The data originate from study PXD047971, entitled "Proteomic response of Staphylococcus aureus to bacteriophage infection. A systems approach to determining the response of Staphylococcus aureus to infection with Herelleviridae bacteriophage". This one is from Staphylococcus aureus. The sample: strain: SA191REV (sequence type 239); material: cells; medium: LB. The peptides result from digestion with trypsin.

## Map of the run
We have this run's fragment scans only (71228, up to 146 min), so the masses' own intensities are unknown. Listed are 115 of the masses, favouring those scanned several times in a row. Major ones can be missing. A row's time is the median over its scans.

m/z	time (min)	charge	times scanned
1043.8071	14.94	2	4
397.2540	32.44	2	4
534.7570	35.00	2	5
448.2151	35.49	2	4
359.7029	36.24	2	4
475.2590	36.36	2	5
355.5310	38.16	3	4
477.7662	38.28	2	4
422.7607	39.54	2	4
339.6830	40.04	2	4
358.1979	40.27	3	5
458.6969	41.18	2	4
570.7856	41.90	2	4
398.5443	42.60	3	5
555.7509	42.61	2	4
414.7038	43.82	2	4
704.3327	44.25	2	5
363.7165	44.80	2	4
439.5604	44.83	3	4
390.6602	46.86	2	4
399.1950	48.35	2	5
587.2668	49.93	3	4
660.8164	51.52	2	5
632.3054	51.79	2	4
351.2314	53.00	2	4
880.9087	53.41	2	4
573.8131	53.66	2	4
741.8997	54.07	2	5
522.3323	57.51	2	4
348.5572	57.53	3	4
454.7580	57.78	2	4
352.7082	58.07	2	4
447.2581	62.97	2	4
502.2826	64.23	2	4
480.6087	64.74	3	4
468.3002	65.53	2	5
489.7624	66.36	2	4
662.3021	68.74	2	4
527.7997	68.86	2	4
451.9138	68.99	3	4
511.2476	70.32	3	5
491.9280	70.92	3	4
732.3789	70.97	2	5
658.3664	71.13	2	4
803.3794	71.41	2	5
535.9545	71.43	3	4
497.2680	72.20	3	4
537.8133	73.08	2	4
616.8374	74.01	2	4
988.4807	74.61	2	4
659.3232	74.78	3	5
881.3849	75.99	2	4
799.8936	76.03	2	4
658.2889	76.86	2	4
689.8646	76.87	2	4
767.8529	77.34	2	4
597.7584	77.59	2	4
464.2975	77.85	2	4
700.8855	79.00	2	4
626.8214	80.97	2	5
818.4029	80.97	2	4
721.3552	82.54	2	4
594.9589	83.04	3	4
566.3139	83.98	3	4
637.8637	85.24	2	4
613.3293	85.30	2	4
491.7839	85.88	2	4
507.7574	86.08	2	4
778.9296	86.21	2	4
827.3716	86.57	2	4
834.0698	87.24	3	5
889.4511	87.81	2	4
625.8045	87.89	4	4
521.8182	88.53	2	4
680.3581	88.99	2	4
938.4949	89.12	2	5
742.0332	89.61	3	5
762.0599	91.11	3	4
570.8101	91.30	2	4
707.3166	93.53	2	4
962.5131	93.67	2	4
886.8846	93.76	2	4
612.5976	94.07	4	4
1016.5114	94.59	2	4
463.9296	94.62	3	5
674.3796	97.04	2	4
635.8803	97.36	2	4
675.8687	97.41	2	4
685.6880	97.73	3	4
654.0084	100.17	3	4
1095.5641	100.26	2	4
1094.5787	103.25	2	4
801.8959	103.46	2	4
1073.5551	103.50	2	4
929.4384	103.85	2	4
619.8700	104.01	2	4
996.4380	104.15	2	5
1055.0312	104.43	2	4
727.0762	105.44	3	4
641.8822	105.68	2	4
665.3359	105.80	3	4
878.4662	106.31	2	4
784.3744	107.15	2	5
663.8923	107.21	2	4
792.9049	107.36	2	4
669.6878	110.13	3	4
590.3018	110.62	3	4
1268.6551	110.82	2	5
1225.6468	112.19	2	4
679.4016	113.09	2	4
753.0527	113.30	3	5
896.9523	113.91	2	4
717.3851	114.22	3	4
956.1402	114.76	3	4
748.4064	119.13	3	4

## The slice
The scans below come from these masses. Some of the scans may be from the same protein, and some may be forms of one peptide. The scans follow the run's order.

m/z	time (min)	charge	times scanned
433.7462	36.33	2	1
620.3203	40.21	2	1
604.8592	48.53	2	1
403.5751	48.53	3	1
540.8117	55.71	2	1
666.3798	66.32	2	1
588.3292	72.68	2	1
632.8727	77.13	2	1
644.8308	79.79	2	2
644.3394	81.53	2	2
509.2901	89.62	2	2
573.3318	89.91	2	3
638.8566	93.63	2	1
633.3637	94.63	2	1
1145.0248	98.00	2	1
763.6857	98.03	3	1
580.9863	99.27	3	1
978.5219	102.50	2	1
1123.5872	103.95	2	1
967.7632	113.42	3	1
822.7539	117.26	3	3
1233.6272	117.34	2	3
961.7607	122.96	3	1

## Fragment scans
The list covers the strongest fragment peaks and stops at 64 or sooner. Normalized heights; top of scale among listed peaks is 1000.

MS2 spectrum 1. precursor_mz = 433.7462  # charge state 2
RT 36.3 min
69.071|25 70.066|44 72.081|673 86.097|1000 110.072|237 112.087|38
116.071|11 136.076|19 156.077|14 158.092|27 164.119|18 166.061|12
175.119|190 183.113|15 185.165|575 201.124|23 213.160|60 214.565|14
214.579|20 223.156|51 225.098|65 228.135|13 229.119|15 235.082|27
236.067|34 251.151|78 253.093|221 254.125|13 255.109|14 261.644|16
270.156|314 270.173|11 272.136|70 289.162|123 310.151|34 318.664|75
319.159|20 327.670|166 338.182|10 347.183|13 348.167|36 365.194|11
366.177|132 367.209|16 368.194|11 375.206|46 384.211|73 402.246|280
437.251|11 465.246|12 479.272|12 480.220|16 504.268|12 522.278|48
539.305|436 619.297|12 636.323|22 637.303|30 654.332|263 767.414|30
Likeliest peptide: VIDHLNR
P(correct): 99%
What each peak is: L/I immonium 86.097, V immonium 72.081, a2 185.165, y4 539.305, y4++ 270.156, y3 402.246, y5 654.332, H immonium 110.072, internal-DH 253.093, y1 175.119, y5++ 327.670, internal-IDH 366.177, y2 289.162, internal-HL 251.151, y5-H2O++ 318.664, y6++ 384.211, y2-NH3 272.136, internal-DH-CO 225.098, b2 213.160, internal-HL-CO 223.156, y4-NH3 522.278, y6-H2O++ 375.206, R-NH3 immonium 112.087, y5-NH3 637.303, y6 767.414, y1-NH3 158.092, internal-ID-CO 201.124, y5-H2O 636.323, y5-NH3++ 319.159, internal-DHLN 480.220, y4-NH3++ 261.644, internal-ID 229.119, internal-LN 228.135, b4 465.246, internal-HLN 365.194, a4 437.251

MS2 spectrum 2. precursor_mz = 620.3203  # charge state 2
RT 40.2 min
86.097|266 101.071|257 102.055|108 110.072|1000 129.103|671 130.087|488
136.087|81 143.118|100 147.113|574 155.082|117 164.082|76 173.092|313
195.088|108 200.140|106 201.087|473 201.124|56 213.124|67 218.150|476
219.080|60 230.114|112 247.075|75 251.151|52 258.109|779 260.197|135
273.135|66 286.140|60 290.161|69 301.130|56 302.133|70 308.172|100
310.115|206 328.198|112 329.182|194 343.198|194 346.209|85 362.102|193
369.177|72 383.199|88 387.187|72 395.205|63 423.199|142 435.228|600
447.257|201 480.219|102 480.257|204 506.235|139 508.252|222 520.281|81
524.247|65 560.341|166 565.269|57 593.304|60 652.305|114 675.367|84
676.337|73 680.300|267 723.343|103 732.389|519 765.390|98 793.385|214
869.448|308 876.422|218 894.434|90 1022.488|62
Likeliest peptide: AEGLHGDITQAK
P(correct): 99%
What each peak is: H immonium 110.072, b3 258.109, y1-H2O 129.103, y8++ 435.228, y1 147.113, y7 732.389, y1-NH3 130.087, y2 218.150, b2 201.087, a2 173.092, y8 869.448, b7 680.300, L/I immonium 86.097, Q immonium 101.071, b5 508.252, b9-H2O 876.422, b8 793.385, internal-HGD 310.115, a5 480.257, y4 447.257, y3-NH3 329.182, internal-ITQ 343.198, y5 560.341, internal-LHGD 423.199, a7 652.305, y3-H2O 328.198, a3 230.114, E immonium 102.055, internal-HG 195.088, y2-H2O 200.140, internal-GLH 308.172, a8 765.390, b9 894.434, y3 346.209, y6 675.367, y10++ 520.281, internal-GDIT 387.187, b10 1022.488, internal-GDI 286.140, b6 565.269, y2-NH3 201.124, internal-LH 251.151

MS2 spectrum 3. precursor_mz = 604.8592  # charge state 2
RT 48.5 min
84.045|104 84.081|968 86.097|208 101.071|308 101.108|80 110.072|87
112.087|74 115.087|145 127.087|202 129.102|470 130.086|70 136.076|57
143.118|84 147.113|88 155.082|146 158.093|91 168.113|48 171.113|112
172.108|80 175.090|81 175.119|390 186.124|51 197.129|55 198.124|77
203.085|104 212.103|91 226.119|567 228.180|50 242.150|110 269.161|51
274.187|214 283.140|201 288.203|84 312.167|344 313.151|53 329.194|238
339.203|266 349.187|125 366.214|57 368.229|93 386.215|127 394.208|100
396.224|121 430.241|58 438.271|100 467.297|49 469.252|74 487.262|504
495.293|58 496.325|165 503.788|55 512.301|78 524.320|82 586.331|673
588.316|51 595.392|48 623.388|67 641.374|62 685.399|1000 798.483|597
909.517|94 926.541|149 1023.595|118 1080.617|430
Likeliest peptide: KGPQIVVGTPGR
P(correct): 99%
What each peak is: y7 685.399, K-NH3 immonium 84.081, y6 586.331, y8 798.483, internal-PQ 226.119, y5 487.262, y11 1080.617, y1 175.119, y3-NH3 312.167, Q immonium 101.071, internal-PQI 339.203, y3 329.194, L/I immonium 86.097, internal-GP-CO 127.087, internal-GPQ 283.140, a5 496.325, y9 926.541, internal-GP 155.082, internal-GPQI 396.224, y10 1023.595, internal-QI 242.150, Q-NH3 immonium 84.045, internal-PQIV 438.271, b4-NH3 394.208, y9-NH3 909.517, y1-NH3 158.093, b5 524.320, a1 101.108, y10++ 512.301, internal-PQ-CO 198.124, y5-H2O 469.252, R-NH3 immonium 112.087, b6 623.388, y4 430.241, y10-NH3++ 503.788, internal-GTPG 313.151, b2 186.124, b2-H2O 168.113, a6 595.392

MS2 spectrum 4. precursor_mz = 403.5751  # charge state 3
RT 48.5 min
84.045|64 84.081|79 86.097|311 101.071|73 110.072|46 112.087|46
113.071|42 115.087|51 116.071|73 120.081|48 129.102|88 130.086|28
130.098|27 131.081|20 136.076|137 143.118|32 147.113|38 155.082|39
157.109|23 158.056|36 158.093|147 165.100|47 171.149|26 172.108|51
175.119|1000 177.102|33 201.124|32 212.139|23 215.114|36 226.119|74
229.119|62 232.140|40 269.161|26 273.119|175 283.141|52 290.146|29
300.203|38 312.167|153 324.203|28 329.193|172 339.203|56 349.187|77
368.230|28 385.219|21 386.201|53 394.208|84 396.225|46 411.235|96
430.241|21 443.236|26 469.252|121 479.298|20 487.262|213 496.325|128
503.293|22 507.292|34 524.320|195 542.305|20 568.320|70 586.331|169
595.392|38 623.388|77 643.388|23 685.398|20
Same neutral mass as scan 3, in a different charge state and at about the same time. The peaks in common include that scan's b5, b6, y1, y3, y4, y5, y6 and y7.
Likeliest peptide: KGPQIVVGTPGR
P(correct): 99%
What each peak is: y1 175.119, L/I immonium 86.097, y5 487.262, b5 524.320, y3 329.193, y6 586.331, y3-NH3 312.167, y1-NH3 158.093, a5 496.325, y5-H2O 469.252, b4 411.235, b4-NH3 394.208, K-NH3 immonium 84.081, b6 623.388, internal-PQ 226.119, Q immonium 101.071, y6-H2O 568.320, Q-NH3 immonium 84.045, internal-PQI 339.203, internal-GPQ 283.141, y3++ 165.100, internal-GPQI 396.225, R-NH3 immonium 112.087, y2 232.140, internal-GP 155.082, a6 595.392, y2-NH3 215.114, b5-NH3 507.292, y1-H2O 157.109, y10-H2O++ 503.293, y4 430.241, y7 685.398

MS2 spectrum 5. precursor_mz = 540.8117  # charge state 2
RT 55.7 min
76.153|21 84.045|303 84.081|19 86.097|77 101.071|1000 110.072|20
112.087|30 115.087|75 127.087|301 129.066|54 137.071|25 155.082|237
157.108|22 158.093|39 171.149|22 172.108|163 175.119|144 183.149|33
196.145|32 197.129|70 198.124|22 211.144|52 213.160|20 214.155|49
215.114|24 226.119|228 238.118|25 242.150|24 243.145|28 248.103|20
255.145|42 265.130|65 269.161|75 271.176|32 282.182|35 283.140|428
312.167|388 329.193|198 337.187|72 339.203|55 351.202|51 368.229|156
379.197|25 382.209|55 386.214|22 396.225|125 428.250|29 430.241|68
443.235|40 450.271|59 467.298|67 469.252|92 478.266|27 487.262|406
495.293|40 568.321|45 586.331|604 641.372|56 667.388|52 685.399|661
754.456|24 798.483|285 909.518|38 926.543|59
Compared with scan 4, the neutral mass is about 128.09 Da lighter. Recurring here: that scan's y1, y3, y4, y5, y6 and y7. Shifted by that mass: that scan's b4 to 283.140 (b3 here), b5 to 396.225 (b4 here), b6 to 495.293 (b5 here).
Likeliest peptide: GPQIVVGTPGR
P(correct): 99%
What each peak is: Q immonium 101.071, y7 685.399, y6 586.331, b3 283.140, y5 487.262, y3-NH3 312.167, Q-NH3 immonium 84.045, a2 127.087, y8 798.483, b2 155.082, internal-PQ 226.119, y3 329.193, a4 368.229, y1 175.119, b4 396.225, y5-H2O 469.252, L/I immonium 86.097, y4 430.241, a5 467.298, b3-H2O 265.130, y9 926.543, internal-PQI 339.203, y7-H2O 667.388, internal-QI-CO 214.155, y6-H2O 568.321, a3 255.145, b5 495.293, y1-NH3 158.093, y9-NH3 909.518, R-NH3 immonium 112.087, b5-NH3 478.266, b2-H2O 137.071, b4-NH3 379.197, internal-QI 242.150, y2-NH3 215.114, y1-H2O 157.108, internal-PQ-CO 198.124, internal-IV 213.160

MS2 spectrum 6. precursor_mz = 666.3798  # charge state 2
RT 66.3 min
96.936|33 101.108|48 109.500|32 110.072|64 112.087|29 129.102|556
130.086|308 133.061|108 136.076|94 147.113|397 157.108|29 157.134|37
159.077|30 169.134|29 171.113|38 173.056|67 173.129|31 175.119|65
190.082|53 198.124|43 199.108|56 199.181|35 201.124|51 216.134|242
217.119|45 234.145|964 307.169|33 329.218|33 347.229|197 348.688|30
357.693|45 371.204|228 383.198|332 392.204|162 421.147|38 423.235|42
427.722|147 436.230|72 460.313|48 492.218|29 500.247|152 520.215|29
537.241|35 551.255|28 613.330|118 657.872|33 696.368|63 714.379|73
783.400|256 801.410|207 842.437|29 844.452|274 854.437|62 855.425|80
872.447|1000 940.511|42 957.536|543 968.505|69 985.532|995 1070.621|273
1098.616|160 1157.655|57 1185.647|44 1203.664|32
Likeliest peptide: RVDELTSALISK
P(correct): 99%
What each peak is: b8 872.447, b9 985.532, y2 234.145, y1-H2O 129.102, a9 957.536, y1 147.113, y1-NH3 130.086, a8 844.452, a10 1070.621, b7-H2O 783.400, y2-H2O 216.134, b3 371.204, b7 801.410, y3 347.229, b7-H2O++ 392.204, b10 1098.616, b4 500.247, b8-H2O++ 427.722, b5 613.330, b8-NH3 855.425, b6 714.379, b9-NH3 968.505, b6-H2O 696.368, b8-H2O 854.437, a11 1157.655, internal-IS 201.124, y4 460.313, K immonium 101.108, b6++ 357.693, y2-NH3 217.119, b11 1185.647, prec-NH3++ 657.872, y3-H2O 329.218, internal-IS-CO 173.129, internal-SA 159.077, b6-H2O++ 348.688, R-NH3 immonium 112.087

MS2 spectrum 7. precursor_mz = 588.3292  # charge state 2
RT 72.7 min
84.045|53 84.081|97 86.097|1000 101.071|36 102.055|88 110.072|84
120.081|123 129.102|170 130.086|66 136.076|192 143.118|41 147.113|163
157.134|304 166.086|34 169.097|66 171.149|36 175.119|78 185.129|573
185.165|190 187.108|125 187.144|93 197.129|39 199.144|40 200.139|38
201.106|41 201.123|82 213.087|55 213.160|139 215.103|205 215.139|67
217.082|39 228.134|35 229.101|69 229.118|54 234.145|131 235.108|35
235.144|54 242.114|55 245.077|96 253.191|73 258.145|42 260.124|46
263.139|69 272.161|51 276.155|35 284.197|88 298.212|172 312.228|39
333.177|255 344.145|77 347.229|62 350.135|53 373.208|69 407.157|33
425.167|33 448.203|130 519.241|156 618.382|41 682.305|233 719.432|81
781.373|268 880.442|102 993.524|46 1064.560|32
Against scan 6, this peptide measures about 156.10 Da lighter. The peaks in common include scan 6's y1, y2 and y3. Shifted by that mass: that scan's b3 to 215.103 (b2 here), b4 to 344.145 (b3 here).
Likeliest peptide: VDELTSALISK
P(correct): 99%
What each peak is: L/I immonium 86.097, b2 215.103, internal-ALI 298.212, y1-H2O 129.102, y1 147.113, y2 234.145, a2 187.108, K-NH3 immonium 84.081, E immonium 102.055, y7 719.432, b3 344.145, internal-LTSA 373.208, y1-NH3 130.086, y3 347.229, internal-TSA-H2O 242.114, E-H2O immonium 84.045, internal-SAL 272.161, internal-TSA 260.124, y6 618.382

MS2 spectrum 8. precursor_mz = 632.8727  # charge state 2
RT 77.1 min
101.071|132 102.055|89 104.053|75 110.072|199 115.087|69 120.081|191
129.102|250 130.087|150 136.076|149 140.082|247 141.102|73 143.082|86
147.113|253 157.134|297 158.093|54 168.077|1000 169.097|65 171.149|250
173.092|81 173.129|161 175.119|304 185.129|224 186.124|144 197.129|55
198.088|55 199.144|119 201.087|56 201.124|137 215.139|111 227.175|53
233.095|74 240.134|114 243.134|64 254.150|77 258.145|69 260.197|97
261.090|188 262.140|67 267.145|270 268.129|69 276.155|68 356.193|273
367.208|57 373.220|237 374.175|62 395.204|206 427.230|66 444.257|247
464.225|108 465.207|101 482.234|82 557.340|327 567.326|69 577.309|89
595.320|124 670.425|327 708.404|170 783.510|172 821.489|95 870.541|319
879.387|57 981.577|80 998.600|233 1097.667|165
Likeliest peptide: none found

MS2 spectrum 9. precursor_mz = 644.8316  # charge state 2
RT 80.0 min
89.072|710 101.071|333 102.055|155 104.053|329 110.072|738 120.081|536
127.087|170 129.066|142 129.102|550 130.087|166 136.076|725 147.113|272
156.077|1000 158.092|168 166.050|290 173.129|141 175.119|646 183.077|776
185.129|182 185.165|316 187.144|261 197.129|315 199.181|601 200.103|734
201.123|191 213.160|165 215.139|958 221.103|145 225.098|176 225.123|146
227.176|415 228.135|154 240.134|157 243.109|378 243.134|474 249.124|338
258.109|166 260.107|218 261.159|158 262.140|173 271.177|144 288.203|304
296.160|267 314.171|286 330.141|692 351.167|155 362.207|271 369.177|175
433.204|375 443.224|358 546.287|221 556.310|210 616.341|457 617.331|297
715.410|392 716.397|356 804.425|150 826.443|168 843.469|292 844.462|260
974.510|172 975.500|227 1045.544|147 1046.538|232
Likeliest peptide: ELAMQVAEQ[Deamidated]LR
P(correct): 45%
Also possible: ELAMQ[Deamidated]VAEQLR - 35%; ELAMQVAEQLR isolated at M+1 - 15%
What each peak is (best match): a2 215.139, y1 175.119, b2 243.134, y6 716.397, Q immonium 101.071, M immonium 104.053, y2 288.203, y5 617.331, b3 314.171, b3-H2O 296.160, y7 844.462, y9 1046.538, y8 975.500, y4 546.287, y1-NH3 158.092, y7-H2O 826.443, a1 102.055, b2-H2O 225.123, y2-NH3 271.177

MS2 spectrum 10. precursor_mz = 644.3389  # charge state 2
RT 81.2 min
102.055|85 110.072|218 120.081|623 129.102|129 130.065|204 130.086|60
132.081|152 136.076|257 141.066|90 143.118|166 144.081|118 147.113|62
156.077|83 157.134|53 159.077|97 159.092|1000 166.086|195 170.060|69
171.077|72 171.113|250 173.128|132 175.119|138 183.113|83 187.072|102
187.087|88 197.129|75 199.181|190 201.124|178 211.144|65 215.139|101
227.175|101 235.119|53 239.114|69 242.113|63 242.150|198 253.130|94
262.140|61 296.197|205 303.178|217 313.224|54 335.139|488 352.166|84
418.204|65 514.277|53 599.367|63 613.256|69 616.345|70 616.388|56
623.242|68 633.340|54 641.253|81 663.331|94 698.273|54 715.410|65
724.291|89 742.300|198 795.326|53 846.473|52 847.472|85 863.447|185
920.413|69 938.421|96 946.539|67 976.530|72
Likeliest peptide: ELAMQVAEQLR
P(correct): 90%
What each peak is: y1 175.119, a2 215.139, a1 102.055, y5 616.345, y6 715.410, y9-H2O++ 514.277

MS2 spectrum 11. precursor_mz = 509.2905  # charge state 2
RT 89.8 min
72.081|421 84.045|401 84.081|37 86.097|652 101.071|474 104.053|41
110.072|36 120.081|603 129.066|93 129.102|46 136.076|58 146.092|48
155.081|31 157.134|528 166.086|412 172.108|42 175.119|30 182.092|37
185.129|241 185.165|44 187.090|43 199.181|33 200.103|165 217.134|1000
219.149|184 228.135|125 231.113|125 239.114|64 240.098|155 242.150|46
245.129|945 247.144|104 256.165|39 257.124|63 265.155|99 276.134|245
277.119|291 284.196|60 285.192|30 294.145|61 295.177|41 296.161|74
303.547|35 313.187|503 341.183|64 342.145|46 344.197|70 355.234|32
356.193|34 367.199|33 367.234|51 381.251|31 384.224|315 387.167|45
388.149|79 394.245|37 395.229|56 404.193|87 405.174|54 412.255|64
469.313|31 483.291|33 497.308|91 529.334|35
Likeliest peptide: AIQALVQQF
P(correct): 99%
What each peak is: L/I immonium 86.097, F immonium 120.081, a2 157.134, b3 313.187, Q immonium 101.071, V immonium 72.081, y1 166.086, Q-NH3 immonium 84.045, b4 384.224, y2-NH3 277.119, y2-H2O 276.134, b2 185.129, internal-QA 200.103, internal-VQ 228.135, b5 497.308, y3-H2O 404.193, b3-NH3 296.161, internal-QALV 412.255, internal-QQ 257.124, y2 294.145, internal-ALV 284.196, y3-NH3 405.174, internal-IQ 242.150, internal-QA-CO 172.108, b3-H2O 295.177, internal-VQQ 356.193, b4-NH3 367.199, a5 469.313, a3 285.192

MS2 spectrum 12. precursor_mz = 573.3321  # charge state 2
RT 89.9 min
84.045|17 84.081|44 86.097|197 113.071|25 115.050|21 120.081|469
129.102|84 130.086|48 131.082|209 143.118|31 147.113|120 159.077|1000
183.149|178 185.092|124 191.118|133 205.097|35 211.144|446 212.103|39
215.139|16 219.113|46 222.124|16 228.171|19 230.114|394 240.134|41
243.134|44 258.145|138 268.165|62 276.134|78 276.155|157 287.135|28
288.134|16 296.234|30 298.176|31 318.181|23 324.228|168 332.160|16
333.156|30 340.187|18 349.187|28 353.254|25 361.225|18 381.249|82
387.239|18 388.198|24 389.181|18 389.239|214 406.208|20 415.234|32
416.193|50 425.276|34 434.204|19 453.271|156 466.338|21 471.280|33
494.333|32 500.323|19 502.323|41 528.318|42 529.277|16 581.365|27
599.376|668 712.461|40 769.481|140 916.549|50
Likeliest peptide: TGAFGIPLIEK
P(correct): 99%
What each peak is: b2 159.077, y5 599.376, F immonium 120.081, internal-IP 211.144, b3 230.114, y3 389.239, a2 131.082, L/I immonium 86.097, internal-IP-CO 183.149, internal-IPL 324.228, y2 276.155, internal-PLIE 453.271, y7 769.481, y2-H2O 258.145, internal-AF-CO 191.118, y1 147.113, y1-H2O 129.102, internal-GIPL 381.249, internal-GAF 276.134, internal-GIP 268.165, y8 916.549, b5-H2O 416.193, y1-NH3 130.086, internal-AF 219.113, K-NH3 immonium 84.081, internal-IE 243.134, y4 502.323, y6 712.461, b3-H2O 212.103, internal-FG 205.097, internal-FGIP 415.234, internal-GAFG 333.156, y5-H2O 581.365, internal-FGI 318.181, a5 406.208, b5 434.204, E-H2O immonium 84.045, b6-H2O 529.277, internal-IE-CO 215.139

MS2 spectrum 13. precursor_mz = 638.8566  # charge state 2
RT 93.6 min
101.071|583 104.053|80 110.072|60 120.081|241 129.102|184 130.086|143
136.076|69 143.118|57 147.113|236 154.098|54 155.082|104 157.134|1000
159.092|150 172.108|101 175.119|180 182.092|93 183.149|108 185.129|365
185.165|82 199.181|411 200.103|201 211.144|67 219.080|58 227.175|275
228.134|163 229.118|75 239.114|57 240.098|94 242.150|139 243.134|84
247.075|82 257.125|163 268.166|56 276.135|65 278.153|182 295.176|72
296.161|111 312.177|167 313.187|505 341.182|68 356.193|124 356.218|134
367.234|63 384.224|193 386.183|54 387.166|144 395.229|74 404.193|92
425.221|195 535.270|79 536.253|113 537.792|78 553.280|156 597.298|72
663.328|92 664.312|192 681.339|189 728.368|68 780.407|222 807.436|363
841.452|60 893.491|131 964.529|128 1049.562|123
Against scan 11, this peptide measures about 259.13 Da heavier. Shared peaks include scan 11's b2, b3 and b4. Shifted by that mass: scan 11's y1 to 425.221 (y3 here), y2 to 553.280 (y4 here).
Likeliest peptide: AIQALVQQFMK
P(correct): 99%
What each peak is: a2 157.134, Q immonium 101.071, b3 313.187, b2 185.129, F immonium 120.081, y1 147.113, y6 780.407, internal-QA 200.103, y3 425.221, b4 384.224, y5-NH3 664.312, y5 681.339, y1-H2O 129.102, y2 278.153, internal-VQ 228.134, internal-QQ 257.125, y4 553.280, y1-NH3 130.086, internal-IQ 242.150, y7 893.491, y8 964.529, internal-VQQ 356.193, y4-NH3 536.253, b3-NH3 296.161, internal-QA-CO 172.108, internal-QQF 404.193, M immonium 104.053, y4-H2O 535.270, b3-H2O 295.176, internal-QF 276.135
Apparently also in the isolation window: IIELPITSSFR/2 at m/z 638.37, with y1 175.119, b2 227.175, b3 356.218, y5 597.298, y7 807.436, y9 1049.562

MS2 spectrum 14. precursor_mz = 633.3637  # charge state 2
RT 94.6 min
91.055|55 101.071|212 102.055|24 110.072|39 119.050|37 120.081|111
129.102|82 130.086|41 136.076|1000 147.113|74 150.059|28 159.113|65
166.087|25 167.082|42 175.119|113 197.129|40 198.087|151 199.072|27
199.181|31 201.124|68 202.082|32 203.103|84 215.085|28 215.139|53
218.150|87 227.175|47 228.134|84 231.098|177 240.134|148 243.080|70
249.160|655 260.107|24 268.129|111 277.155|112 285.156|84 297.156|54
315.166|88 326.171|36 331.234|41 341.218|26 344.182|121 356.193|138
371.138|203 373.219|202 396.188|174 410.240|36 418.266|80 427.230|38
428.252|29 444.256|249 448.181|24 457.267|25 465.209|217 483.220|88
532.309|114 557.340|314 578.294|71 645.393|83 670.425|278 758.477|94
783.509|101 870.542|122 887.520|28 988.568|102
Likeliest peptide: [Gln->pyro-Glu]-QGVQSLILAPTR
P(correct): 99%
What each peak is: y5 557.340, y6 670.425, y4 444.256, b5-H2O 465.209, Q immonium 101.071, y3 373.219, b4 396.188, a3 240.134, y3-NH3 356.193, y8 870.542, y1 175.119, b3 268.129, y7 783.509, internal-VQS 315.166, b5 483.220, internal-GVQ 285.156, b6-H2O 578.294, internal-VQS-H2O 297.156, y4-NH3 427.230, internal-VQSL 428.252

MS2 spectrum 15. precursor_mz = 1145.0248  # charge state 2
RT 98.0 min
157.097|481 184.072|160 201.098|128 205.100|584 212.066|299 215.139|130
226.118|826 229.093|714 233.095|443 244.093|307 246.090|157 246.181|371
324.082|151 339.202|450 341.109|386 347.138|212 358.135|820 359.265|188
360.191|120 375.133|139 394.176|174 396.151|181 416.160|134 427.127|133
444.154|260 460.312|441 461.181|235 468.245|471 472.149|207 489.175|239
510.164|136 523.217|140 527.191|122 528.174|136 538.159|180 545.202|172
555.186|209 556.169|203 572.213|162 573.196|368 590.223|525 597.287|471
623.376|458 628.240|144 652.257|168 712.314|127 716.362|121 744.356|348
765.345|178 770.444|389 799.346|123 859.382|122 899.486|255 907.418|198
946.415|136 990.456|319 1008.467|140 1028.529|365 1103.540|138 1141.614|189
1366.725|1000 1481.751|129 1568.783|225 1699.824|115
Likeliest peptide: TMNNEMSDPQIEEFYTIVK
P(correct): 99%
What each peak is: y11 1366.725, internal-NNE 358.135, a2 205.100, b5 590.223, internal-PQIE 468.245, internal-PQIEE 597.287, y5 623.376, internal-PQI 339.202, b2 233.095, y4 460.312, y6 770.444, y2 246.181, b5-NH3 573.196, y8 1028.529, internal-PQIEEF 744.356, b4-NH3 444.154, y7 899.486, internal-MNNE 489.175, b4 461.181, y13 1568.783, b3 347.138, y9 1141.614, y3 359.265, b5-H2O 572.213, internal-NEM 375.133, y12 1481.751, y14 1699.824

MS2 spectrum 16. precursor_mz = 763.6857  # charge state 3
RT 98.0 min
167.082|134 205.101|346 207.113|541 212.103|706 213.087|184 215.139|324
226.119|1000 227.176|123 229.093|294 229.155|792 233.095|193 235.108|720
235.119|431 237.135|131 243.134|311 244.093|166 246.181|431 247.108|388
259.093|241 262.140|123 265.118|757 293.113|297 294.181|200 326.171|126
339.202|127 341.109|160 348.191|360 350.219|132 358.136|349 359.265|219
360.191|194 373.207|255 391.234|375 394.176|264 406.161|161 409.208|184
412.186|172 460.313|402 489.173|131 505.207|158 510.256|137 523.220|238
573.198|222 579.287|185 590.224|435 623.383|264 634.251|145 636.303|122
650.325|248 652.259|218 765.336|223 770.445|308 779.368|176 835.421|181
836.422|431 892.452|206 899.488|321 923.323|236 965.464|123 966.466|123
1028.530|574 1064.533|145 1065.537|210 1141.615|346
The same neutral mass as scan 15, in a different charge state and at about the same time. Shared peaks include that scan's y2, y3, y4, y5, y6, y7, y8 and y9.
Likeliest peptide: TMNNEMSDPQIEEFYTIVK
P(correct): 99%
What each peak is: y2-NH3 229.155, y8 1028.530, b5 590.224, y2 246.181, y4 460.313, internal-NNE 358.136, a2 205.101, y9 1141.615, y7 899.488, y6 770.445, y5 623.383, internal-FYT-H2O 394.176, b8 923.323, b5-NH3 573.198, y3 359.265, b2 233.095, internal-FYT 412.186, internal-EEF 406.161, internal-MNNE 489.173, internal-PQI 339.202
Apparently also in the isolation window: AYLLVEPDLTFDK/2 at m/z 762.40, with b2 235.108, y2 262.140, b3 348.191, y3 409.208, y4 510.256, y7 835.421

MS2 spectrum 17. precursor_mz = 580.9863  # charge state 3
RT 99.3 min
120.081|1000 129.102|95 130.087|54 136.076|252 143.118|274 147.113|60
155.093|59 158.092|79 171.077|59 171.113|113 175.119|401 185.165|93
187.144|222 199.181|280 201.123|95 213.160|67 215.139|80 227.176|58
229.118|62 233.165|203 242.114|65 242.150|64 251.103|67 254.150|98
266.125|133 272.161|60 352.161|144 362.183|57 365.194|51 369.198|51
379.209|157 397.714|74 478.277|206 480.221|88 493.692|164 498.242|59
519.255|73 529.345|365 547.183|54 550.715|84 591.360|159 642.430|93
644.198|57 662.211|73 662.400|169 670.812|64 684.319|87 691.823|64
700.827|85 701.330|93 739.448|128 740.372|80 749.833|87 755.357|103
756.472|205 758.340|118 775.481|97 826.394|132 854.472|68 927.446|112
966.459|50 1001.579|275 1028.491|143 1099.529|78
Likeliest peptide: FLDVHQPELAIVFGR
P(correct): 99%
What each peak is: F immonium 120.081, y1 175.119, y9 1001.579, y4 478.277, a2 233.165, y6 662.400, y5 591.360, y3 379.209, internal-DVH 352.161, y7 775.481, internal-DVHQ 480.221, b6 740.372, y1-NH3 158.092, y3-NH3 362.183, internal-VHQ 365.194, b8 966.459

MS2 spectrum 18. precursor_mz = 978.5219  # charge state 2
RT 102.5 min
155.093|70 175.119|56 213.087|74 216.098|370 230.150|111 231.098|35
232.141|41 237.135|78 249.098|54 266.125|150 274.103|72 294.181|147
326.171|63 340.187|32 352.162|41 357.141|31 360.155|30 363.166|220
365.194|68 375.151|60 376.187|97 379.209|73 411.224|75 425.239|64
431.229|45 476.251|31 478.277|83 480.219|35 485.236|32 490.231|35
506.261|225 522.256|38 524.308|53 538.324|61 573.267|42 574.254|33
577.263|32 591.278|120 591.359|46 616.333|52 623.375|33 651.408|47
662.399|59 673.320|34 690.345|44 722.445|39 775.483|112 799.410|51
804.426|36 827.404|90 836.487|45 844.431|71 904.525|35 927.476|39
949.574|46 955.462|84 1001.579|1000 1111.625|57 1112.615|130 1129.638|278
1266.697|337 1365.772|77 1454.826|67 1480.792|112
Compared with scan 17, this peptide measures about 215.09 Da heavier. Recurring here: scan 17's y1, y3, y4, y5, y6, y7 and y9. Shifted by that mass: scan 17's b6 to 955.462 (b8 here).
Likeliest peptide: TNFLDVHQPELAIVFGR
P(correct): 99%
What each peak is: y9 1001.579, b2 216.098, y11 1266.697, y10 1129.638, b3 363.166, internal-HQ 266.125, y10-NH3 1112.615, b5 591.278, y13 1480.792, y7 775.483, internal-FLD 376.187, b7 827.404, b8 955.462, y4 478.277, internal-VH 237.135, y12 1365.772, internal-PELA 411.224, y3 379.209, internal-VHQ 365.194, y6 662.399, y10-H2O 1111.625, y1 175.119, internal-PELAI 524.308, a7 799.410, y5 591.359, b6 690.345, b5-H2O 573.267, y2 232.141, internal-DVH 352.162, internal-DVHQ 480.219, internal-NFLD 490.231, y8 904.525, b6-NH3 673.320, internal-PELAIV 623.375, b5-NH3 574.254, internal-PEL 340.187, b4 476.251

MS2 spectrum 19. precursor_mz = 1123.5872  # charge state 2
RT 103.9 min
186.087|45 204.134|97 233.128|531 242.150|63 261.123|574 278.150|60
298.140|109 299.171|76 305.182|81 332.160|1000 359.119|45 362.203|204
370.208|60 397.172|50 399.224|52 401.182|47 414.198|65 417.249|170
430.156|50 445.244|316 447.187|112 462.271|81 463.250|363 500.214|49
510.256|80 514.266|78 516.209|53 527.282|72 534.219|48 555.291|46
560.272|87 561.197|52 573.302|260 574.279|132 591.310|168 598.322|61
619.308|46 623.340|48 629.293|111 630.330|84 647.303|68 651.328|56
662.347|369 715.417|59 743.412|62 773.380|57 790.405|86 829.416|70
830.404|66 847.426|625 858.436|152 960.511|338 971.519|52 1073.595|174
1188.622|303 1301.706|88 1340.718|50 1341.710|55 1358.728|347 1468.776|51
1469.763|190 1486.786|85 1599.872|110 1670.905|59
Likeliest peptide: DSIPYALQGIDILGQAQTGTGK
P(correct): 99%
What each peak is: internal-PYA 332.160, y9 847.426, internal-PY 261.123, internal-PY-CO 233.128, y7 662.347, y5 463.250, y14 1358.728, y10 960.511, y5-H2O 445.244, y12 1188.622, y6-H2O 573.302, y4 362.203, y15-NH3 1469.763, y11 1073.595, y6 591.310, y6-NH3 574.279, b6-H2O 629.293, y16 1599.872, b3-H2O 298.140, y2 204.134, y13 1301.706, y8 790.405, y15 1486.786, y3 305.182, internal-LQG 299.171, y9-H2O 829.416, b6 647.303, y9-NH3 830.404, internal-QGID 414.198, internal-LQ 242.150, internal-ALQG 370.208, y17 1670.905, y8-NH3 773.380, y14-NH3 1341.710, internal-GIDI 399.224, y15-H2O 1468.776, y14-H2O 1340.718, a6 619.308, internal-QG 186.087

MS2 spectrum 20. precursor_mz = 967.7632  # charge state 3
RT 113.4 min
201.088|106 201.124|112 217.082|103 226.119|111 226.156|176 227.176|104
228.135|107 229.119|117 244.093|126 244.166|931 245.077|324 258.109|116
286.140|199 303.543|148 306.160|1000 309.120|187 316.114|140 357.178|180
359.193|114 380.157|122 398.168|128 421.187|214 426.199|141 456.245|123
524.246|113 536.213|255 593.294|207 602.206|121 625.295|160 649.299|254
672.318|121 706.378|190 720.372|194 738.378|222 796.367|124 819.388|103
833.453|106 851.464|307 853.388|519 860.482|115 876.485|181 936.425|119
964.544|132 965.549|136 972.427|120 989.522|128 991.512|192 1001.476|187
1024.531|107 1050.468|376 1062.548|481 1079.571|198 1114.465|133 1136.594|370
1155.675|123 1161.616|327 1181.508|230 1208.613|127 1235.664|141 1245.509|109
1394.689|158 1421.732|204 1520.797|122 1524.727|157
Likeliest peptide: TDGIHTLILDEADEMMNM[Oxidation]GFIDDMR isolated at M+2
P(correct): 95%
What each peak is: y2 306.160, y7 853.388, y9-CH4SO 1050.468, b8 851.464, y4 536.213, y5 649.299, y10-CH4SO 1181.508, b7 738.378, y3 421.187, internal-DGI 286.140, b10 1079.571, b7-H2O 720.372, b6 625.295, b13 1394.689, internal-DEA 316.114, b9 M+1 965.549, y9 1114.465, b9 964.544, b11 1208.613, y6 796.367, y8-CH4SO 936.425, b5 524.246, y10 1245.509, b8-H2O 833.453, b2 217.082

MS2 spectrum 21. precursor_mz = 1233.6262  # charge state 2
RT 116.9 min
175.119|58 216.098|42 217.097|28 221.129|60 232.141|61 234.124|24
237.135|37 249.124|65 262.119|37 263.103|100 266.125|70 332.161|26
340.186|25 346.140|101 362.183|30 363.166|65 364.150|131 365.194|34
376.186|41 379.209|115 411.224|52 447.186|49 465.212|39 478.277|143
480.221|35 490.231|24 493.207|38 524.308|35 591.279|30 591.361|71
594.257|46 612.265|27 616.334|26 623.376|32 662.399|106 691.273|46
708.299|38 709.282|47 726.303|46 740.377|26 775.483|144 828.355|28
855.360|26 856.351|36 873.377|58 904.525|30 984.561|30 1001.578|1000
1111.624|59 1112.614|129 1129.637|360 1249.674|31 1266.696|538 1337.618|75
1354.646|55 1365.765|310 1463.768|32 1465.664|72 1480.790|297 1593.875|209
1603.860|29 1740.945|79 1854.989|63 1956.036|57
Relative to scan 18, this peptide measures about 510.21 Da heavier. Recurring here: that scan's y6, y7, y8, y9, y10, y11, y12 and y13. Moved by the same mass: scan 18's b2 to 726.303 (b6 here), b3 to 873.377 (b7 here), b7 to 1337.618 (b11 here), b8 to 1465.664 (b12 here).
Likeliest peptide: FDTFTNFLDVHQPELAIVFGR
P(correct): 99%
What each peak is: y9 1001.578, y11 1266.696, y10 1129.637, y12 1365.765, y13 1480.790, y14 1593.875, y7 775.483, y4 478.277, b3 364.150, y10-NH3 1112.614, y3 379.209, y6 662.399, b3-H2O 346.140, b2 263.103, y15 1740.945, b11 1337.618, b12 1465.664, y5 591.361, internal-HQ 266.125, internal-FTN 363.166, internal-TF 249.124, y16 1854.989, y2 232.141, internal-TF-CO 221.129, y10-H2O 1111.624, y1 175.119, b7 873.377, y17 1956.036, internal-PELA 411.224, b6-NH3 709.282, b6 726.303, b5-H2O 594.257, internal-TN 216.098, internal-FLD 376.186, b4-H2O 493.207, b6-H2O 708.299, internal-VH 237.135, internal-NF 262.119, b7-NH3 856.351, internal-PELAI 524.308, internal-DVHQ 480.221, internal-VHQ 365.194, internal-PELAIV 623.376, y13-NH3 1463.768, y11-NH3 1249.674, y3-NH3 362.183, y8 904.525, b5 612.265, b7-H2O 855.360, internal-PEL 340.186, internal-NFLD 490.231, internal-NF-CO 234.124

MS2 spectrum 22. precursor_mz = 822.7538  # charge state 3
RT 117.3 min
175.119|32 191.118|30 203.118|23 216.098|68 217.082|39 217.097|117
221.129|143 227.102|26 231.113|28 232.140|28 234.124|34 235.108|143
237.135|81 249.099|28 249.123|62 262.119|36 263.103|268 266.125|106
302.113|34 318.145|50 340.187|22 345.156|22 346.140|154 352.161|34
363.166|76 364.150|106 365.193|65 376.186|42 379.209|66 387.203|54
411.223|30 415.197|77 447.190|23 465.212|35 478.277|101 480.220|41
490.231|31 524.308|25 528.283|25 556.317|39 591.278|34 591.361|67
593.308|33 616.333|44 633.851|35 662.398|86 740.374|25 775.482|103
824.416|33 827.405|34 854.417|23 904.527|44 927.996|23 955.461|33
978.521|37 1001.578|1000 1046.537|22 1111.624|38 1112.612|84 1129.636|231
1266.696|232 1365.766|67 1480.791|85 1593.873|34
The same neutral mass as scan 21, in a different charge state and at about the same time. The peaks in common include scan 21's y7, y8, y9, y10, y11, y12, y13 and y14.
Likeliest peptide: FDTFTNFLDVHQPELAIVFGR
P(correct): 99%
What each peak is: y9 1001.578, b2 263.103, y11 1266.696, y10 1129.636, b3-H2O 346.140, a2 235.108, internal-TF-CO 221.129, b3 364.150, internal-HQ 266.125, y7 775.482, y4 478.277, y6 662.398, y13 1480.791, y10-NH3 1112.612, internal-VH 237.135, internal-FTN 363.166, internal-TN 216.098, y5 591.361, y12 1365.766, y3 379.209, internal-VHQ 365.193, internal-TF 249.123, y8 904.527, internal-FLD 376.186, internal-DVHQ 480.220, internal-DT 217.082, y10-H2O++ 556.317, y10-H2O 1111.624, y17++ 978.521, internal-NF 262.119, y11++ 633.851, y14 1593.873, internal-NF-CO 234.124, internal-DVH 352.161, y1 175.119, internal-NFLD 490.231, internal-PELA 411.223, y2 232.140, internal-TF-H2O 231.113, internal-PE 227.102, internal-PELAI 524.308, y16++ 927.996, internal-FTN-H2O 345.156, internal-PEL 340.187

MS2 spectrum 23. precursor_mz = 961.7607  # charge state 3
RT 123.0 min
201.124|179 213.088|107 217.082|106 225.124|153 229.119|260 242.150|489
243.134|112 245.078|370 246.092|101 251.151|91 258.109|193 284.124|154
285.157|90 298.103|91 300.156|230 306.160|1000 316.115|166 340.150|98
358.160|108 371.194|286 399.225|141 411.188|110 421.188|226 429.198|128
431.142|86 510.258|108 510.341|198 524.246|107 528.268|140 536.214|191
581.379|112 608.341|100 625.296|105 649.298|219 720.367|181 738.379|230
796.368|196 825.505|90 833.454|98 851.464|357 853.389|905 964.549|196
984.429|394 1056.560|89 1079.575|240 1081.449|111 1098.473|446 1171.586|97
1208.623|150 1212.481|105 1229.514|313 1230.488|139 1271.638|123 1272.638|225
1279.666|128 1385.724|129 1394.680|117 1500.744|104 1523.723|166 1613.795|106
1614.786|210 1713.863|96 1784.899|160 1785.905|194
Likeliest peptide: TDGIHTLILDEADEMMNMGFIDDMR
P(correct): 99%
What each peak is: y2 306.160, y7 853.389, y9 1098.473, y8 984.429, internal-DE 245.078, b8 851.464, y10 1229.514, internal-LD 229.119, b10 1079.575, b7 738.379, y3 421.188, y5 649.298, y6 796.368, b9 964.549, y4 536.214, b7-H2O 720.367, internal-LD-CO 201.124, b14 1523.723, internal-DEA 316.115, b11 1208.623, b12 1279.666, internal-LDEA 429.198, b13 1394.680, y9-NH3 1081.449, internal-LDE 358.160, b5 524.246, b2 217.082, b6 625.296, y10-NH3 1212.481, internal-MN 246.092, internal-LDE-H2O 340.150, b8-H2O 833.454, internal-IH 251.151, internal-DEA-H2O 298.103, internal-DEAD 431.142
Apparently also in the isolation window: IQEVEGLEVVAVNDLTDDDMLAHLLK/3 at m/z 960.49, with b2 242.150, b3 371.194, y4 510.341, y5 581.379, y7 825.505, y11 1271.638, y14 1613.795

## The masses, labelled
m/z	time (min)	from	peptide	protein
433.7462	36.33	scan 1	VIDHLNR	cshA
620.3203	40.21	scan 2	AEGLHGDITQAK	cshA
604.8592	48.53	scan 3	KGPQIVVGTPGR	cshA
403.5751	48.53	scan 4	KGPQIVVGTPGR	cshA
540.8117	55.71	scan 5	GPQIVVGTPGR	cshA
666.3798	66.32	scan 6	RVDELTSALISK	cshA
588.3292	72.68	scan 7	VDELTSALISK	cshA
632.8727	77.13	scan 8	unknown	-
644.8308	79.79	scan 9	ELAMQVAEQ[Deamidated]LR (modification uncertain)	cshA
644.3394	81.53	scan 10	ELAMQVAEQLR	cshA
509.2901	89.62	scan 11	AIQALVQQF	cshA
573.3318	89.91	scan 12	TGAFGIPLIEK	cshA
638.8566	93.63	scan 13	AIQALVQQFMK	cshA
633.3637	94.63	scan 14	[Gln->pyro-Glu]-QGVQSLILAPTR	cshA
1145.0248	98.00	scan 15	TMNNEMSDPQIEEFYTIVK	cshA
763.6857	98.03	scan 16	TMNNEMSDPQIEEFYTIVK	cshA
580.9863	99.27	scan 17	FLDVHQPELAIVFGR	cshA
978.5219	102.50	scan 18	TNFLDVHQPELAIVFGR	cshA
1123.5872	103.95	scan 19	DSIPYALQGIDILGQAQTGTGK	cshA
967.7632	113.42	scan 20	TDGIHTLILDEADEMMNM[Oxidation]GFIDDMR isolated at M+2	cshA
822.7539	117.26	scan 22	FDTFTNFLDVHQPELAIVFGR	cshA
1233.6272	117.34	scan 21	FDTFTNFLDVHQPELAIVFGR	cshA
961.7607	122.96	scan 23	TDGIHTLILDEADEMMNMGFIDDMR	cshA

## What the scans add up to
- Scans 1, 2, 3, 4, 5, 6, 7, 9, 10, 11, 12, 13, 14, 15, 16, 17, 18, 19, 20, 21, 22 and 23: 17 peptides of DEAD-box ATP-dependent RNA helicase CshA (cshA, Q99SH6). These scans cover residues 31-63, 68-90, 118-136, 141-165, 188-198, 205-223, 228-248, 252-263 and 267-278 of its 506 residues.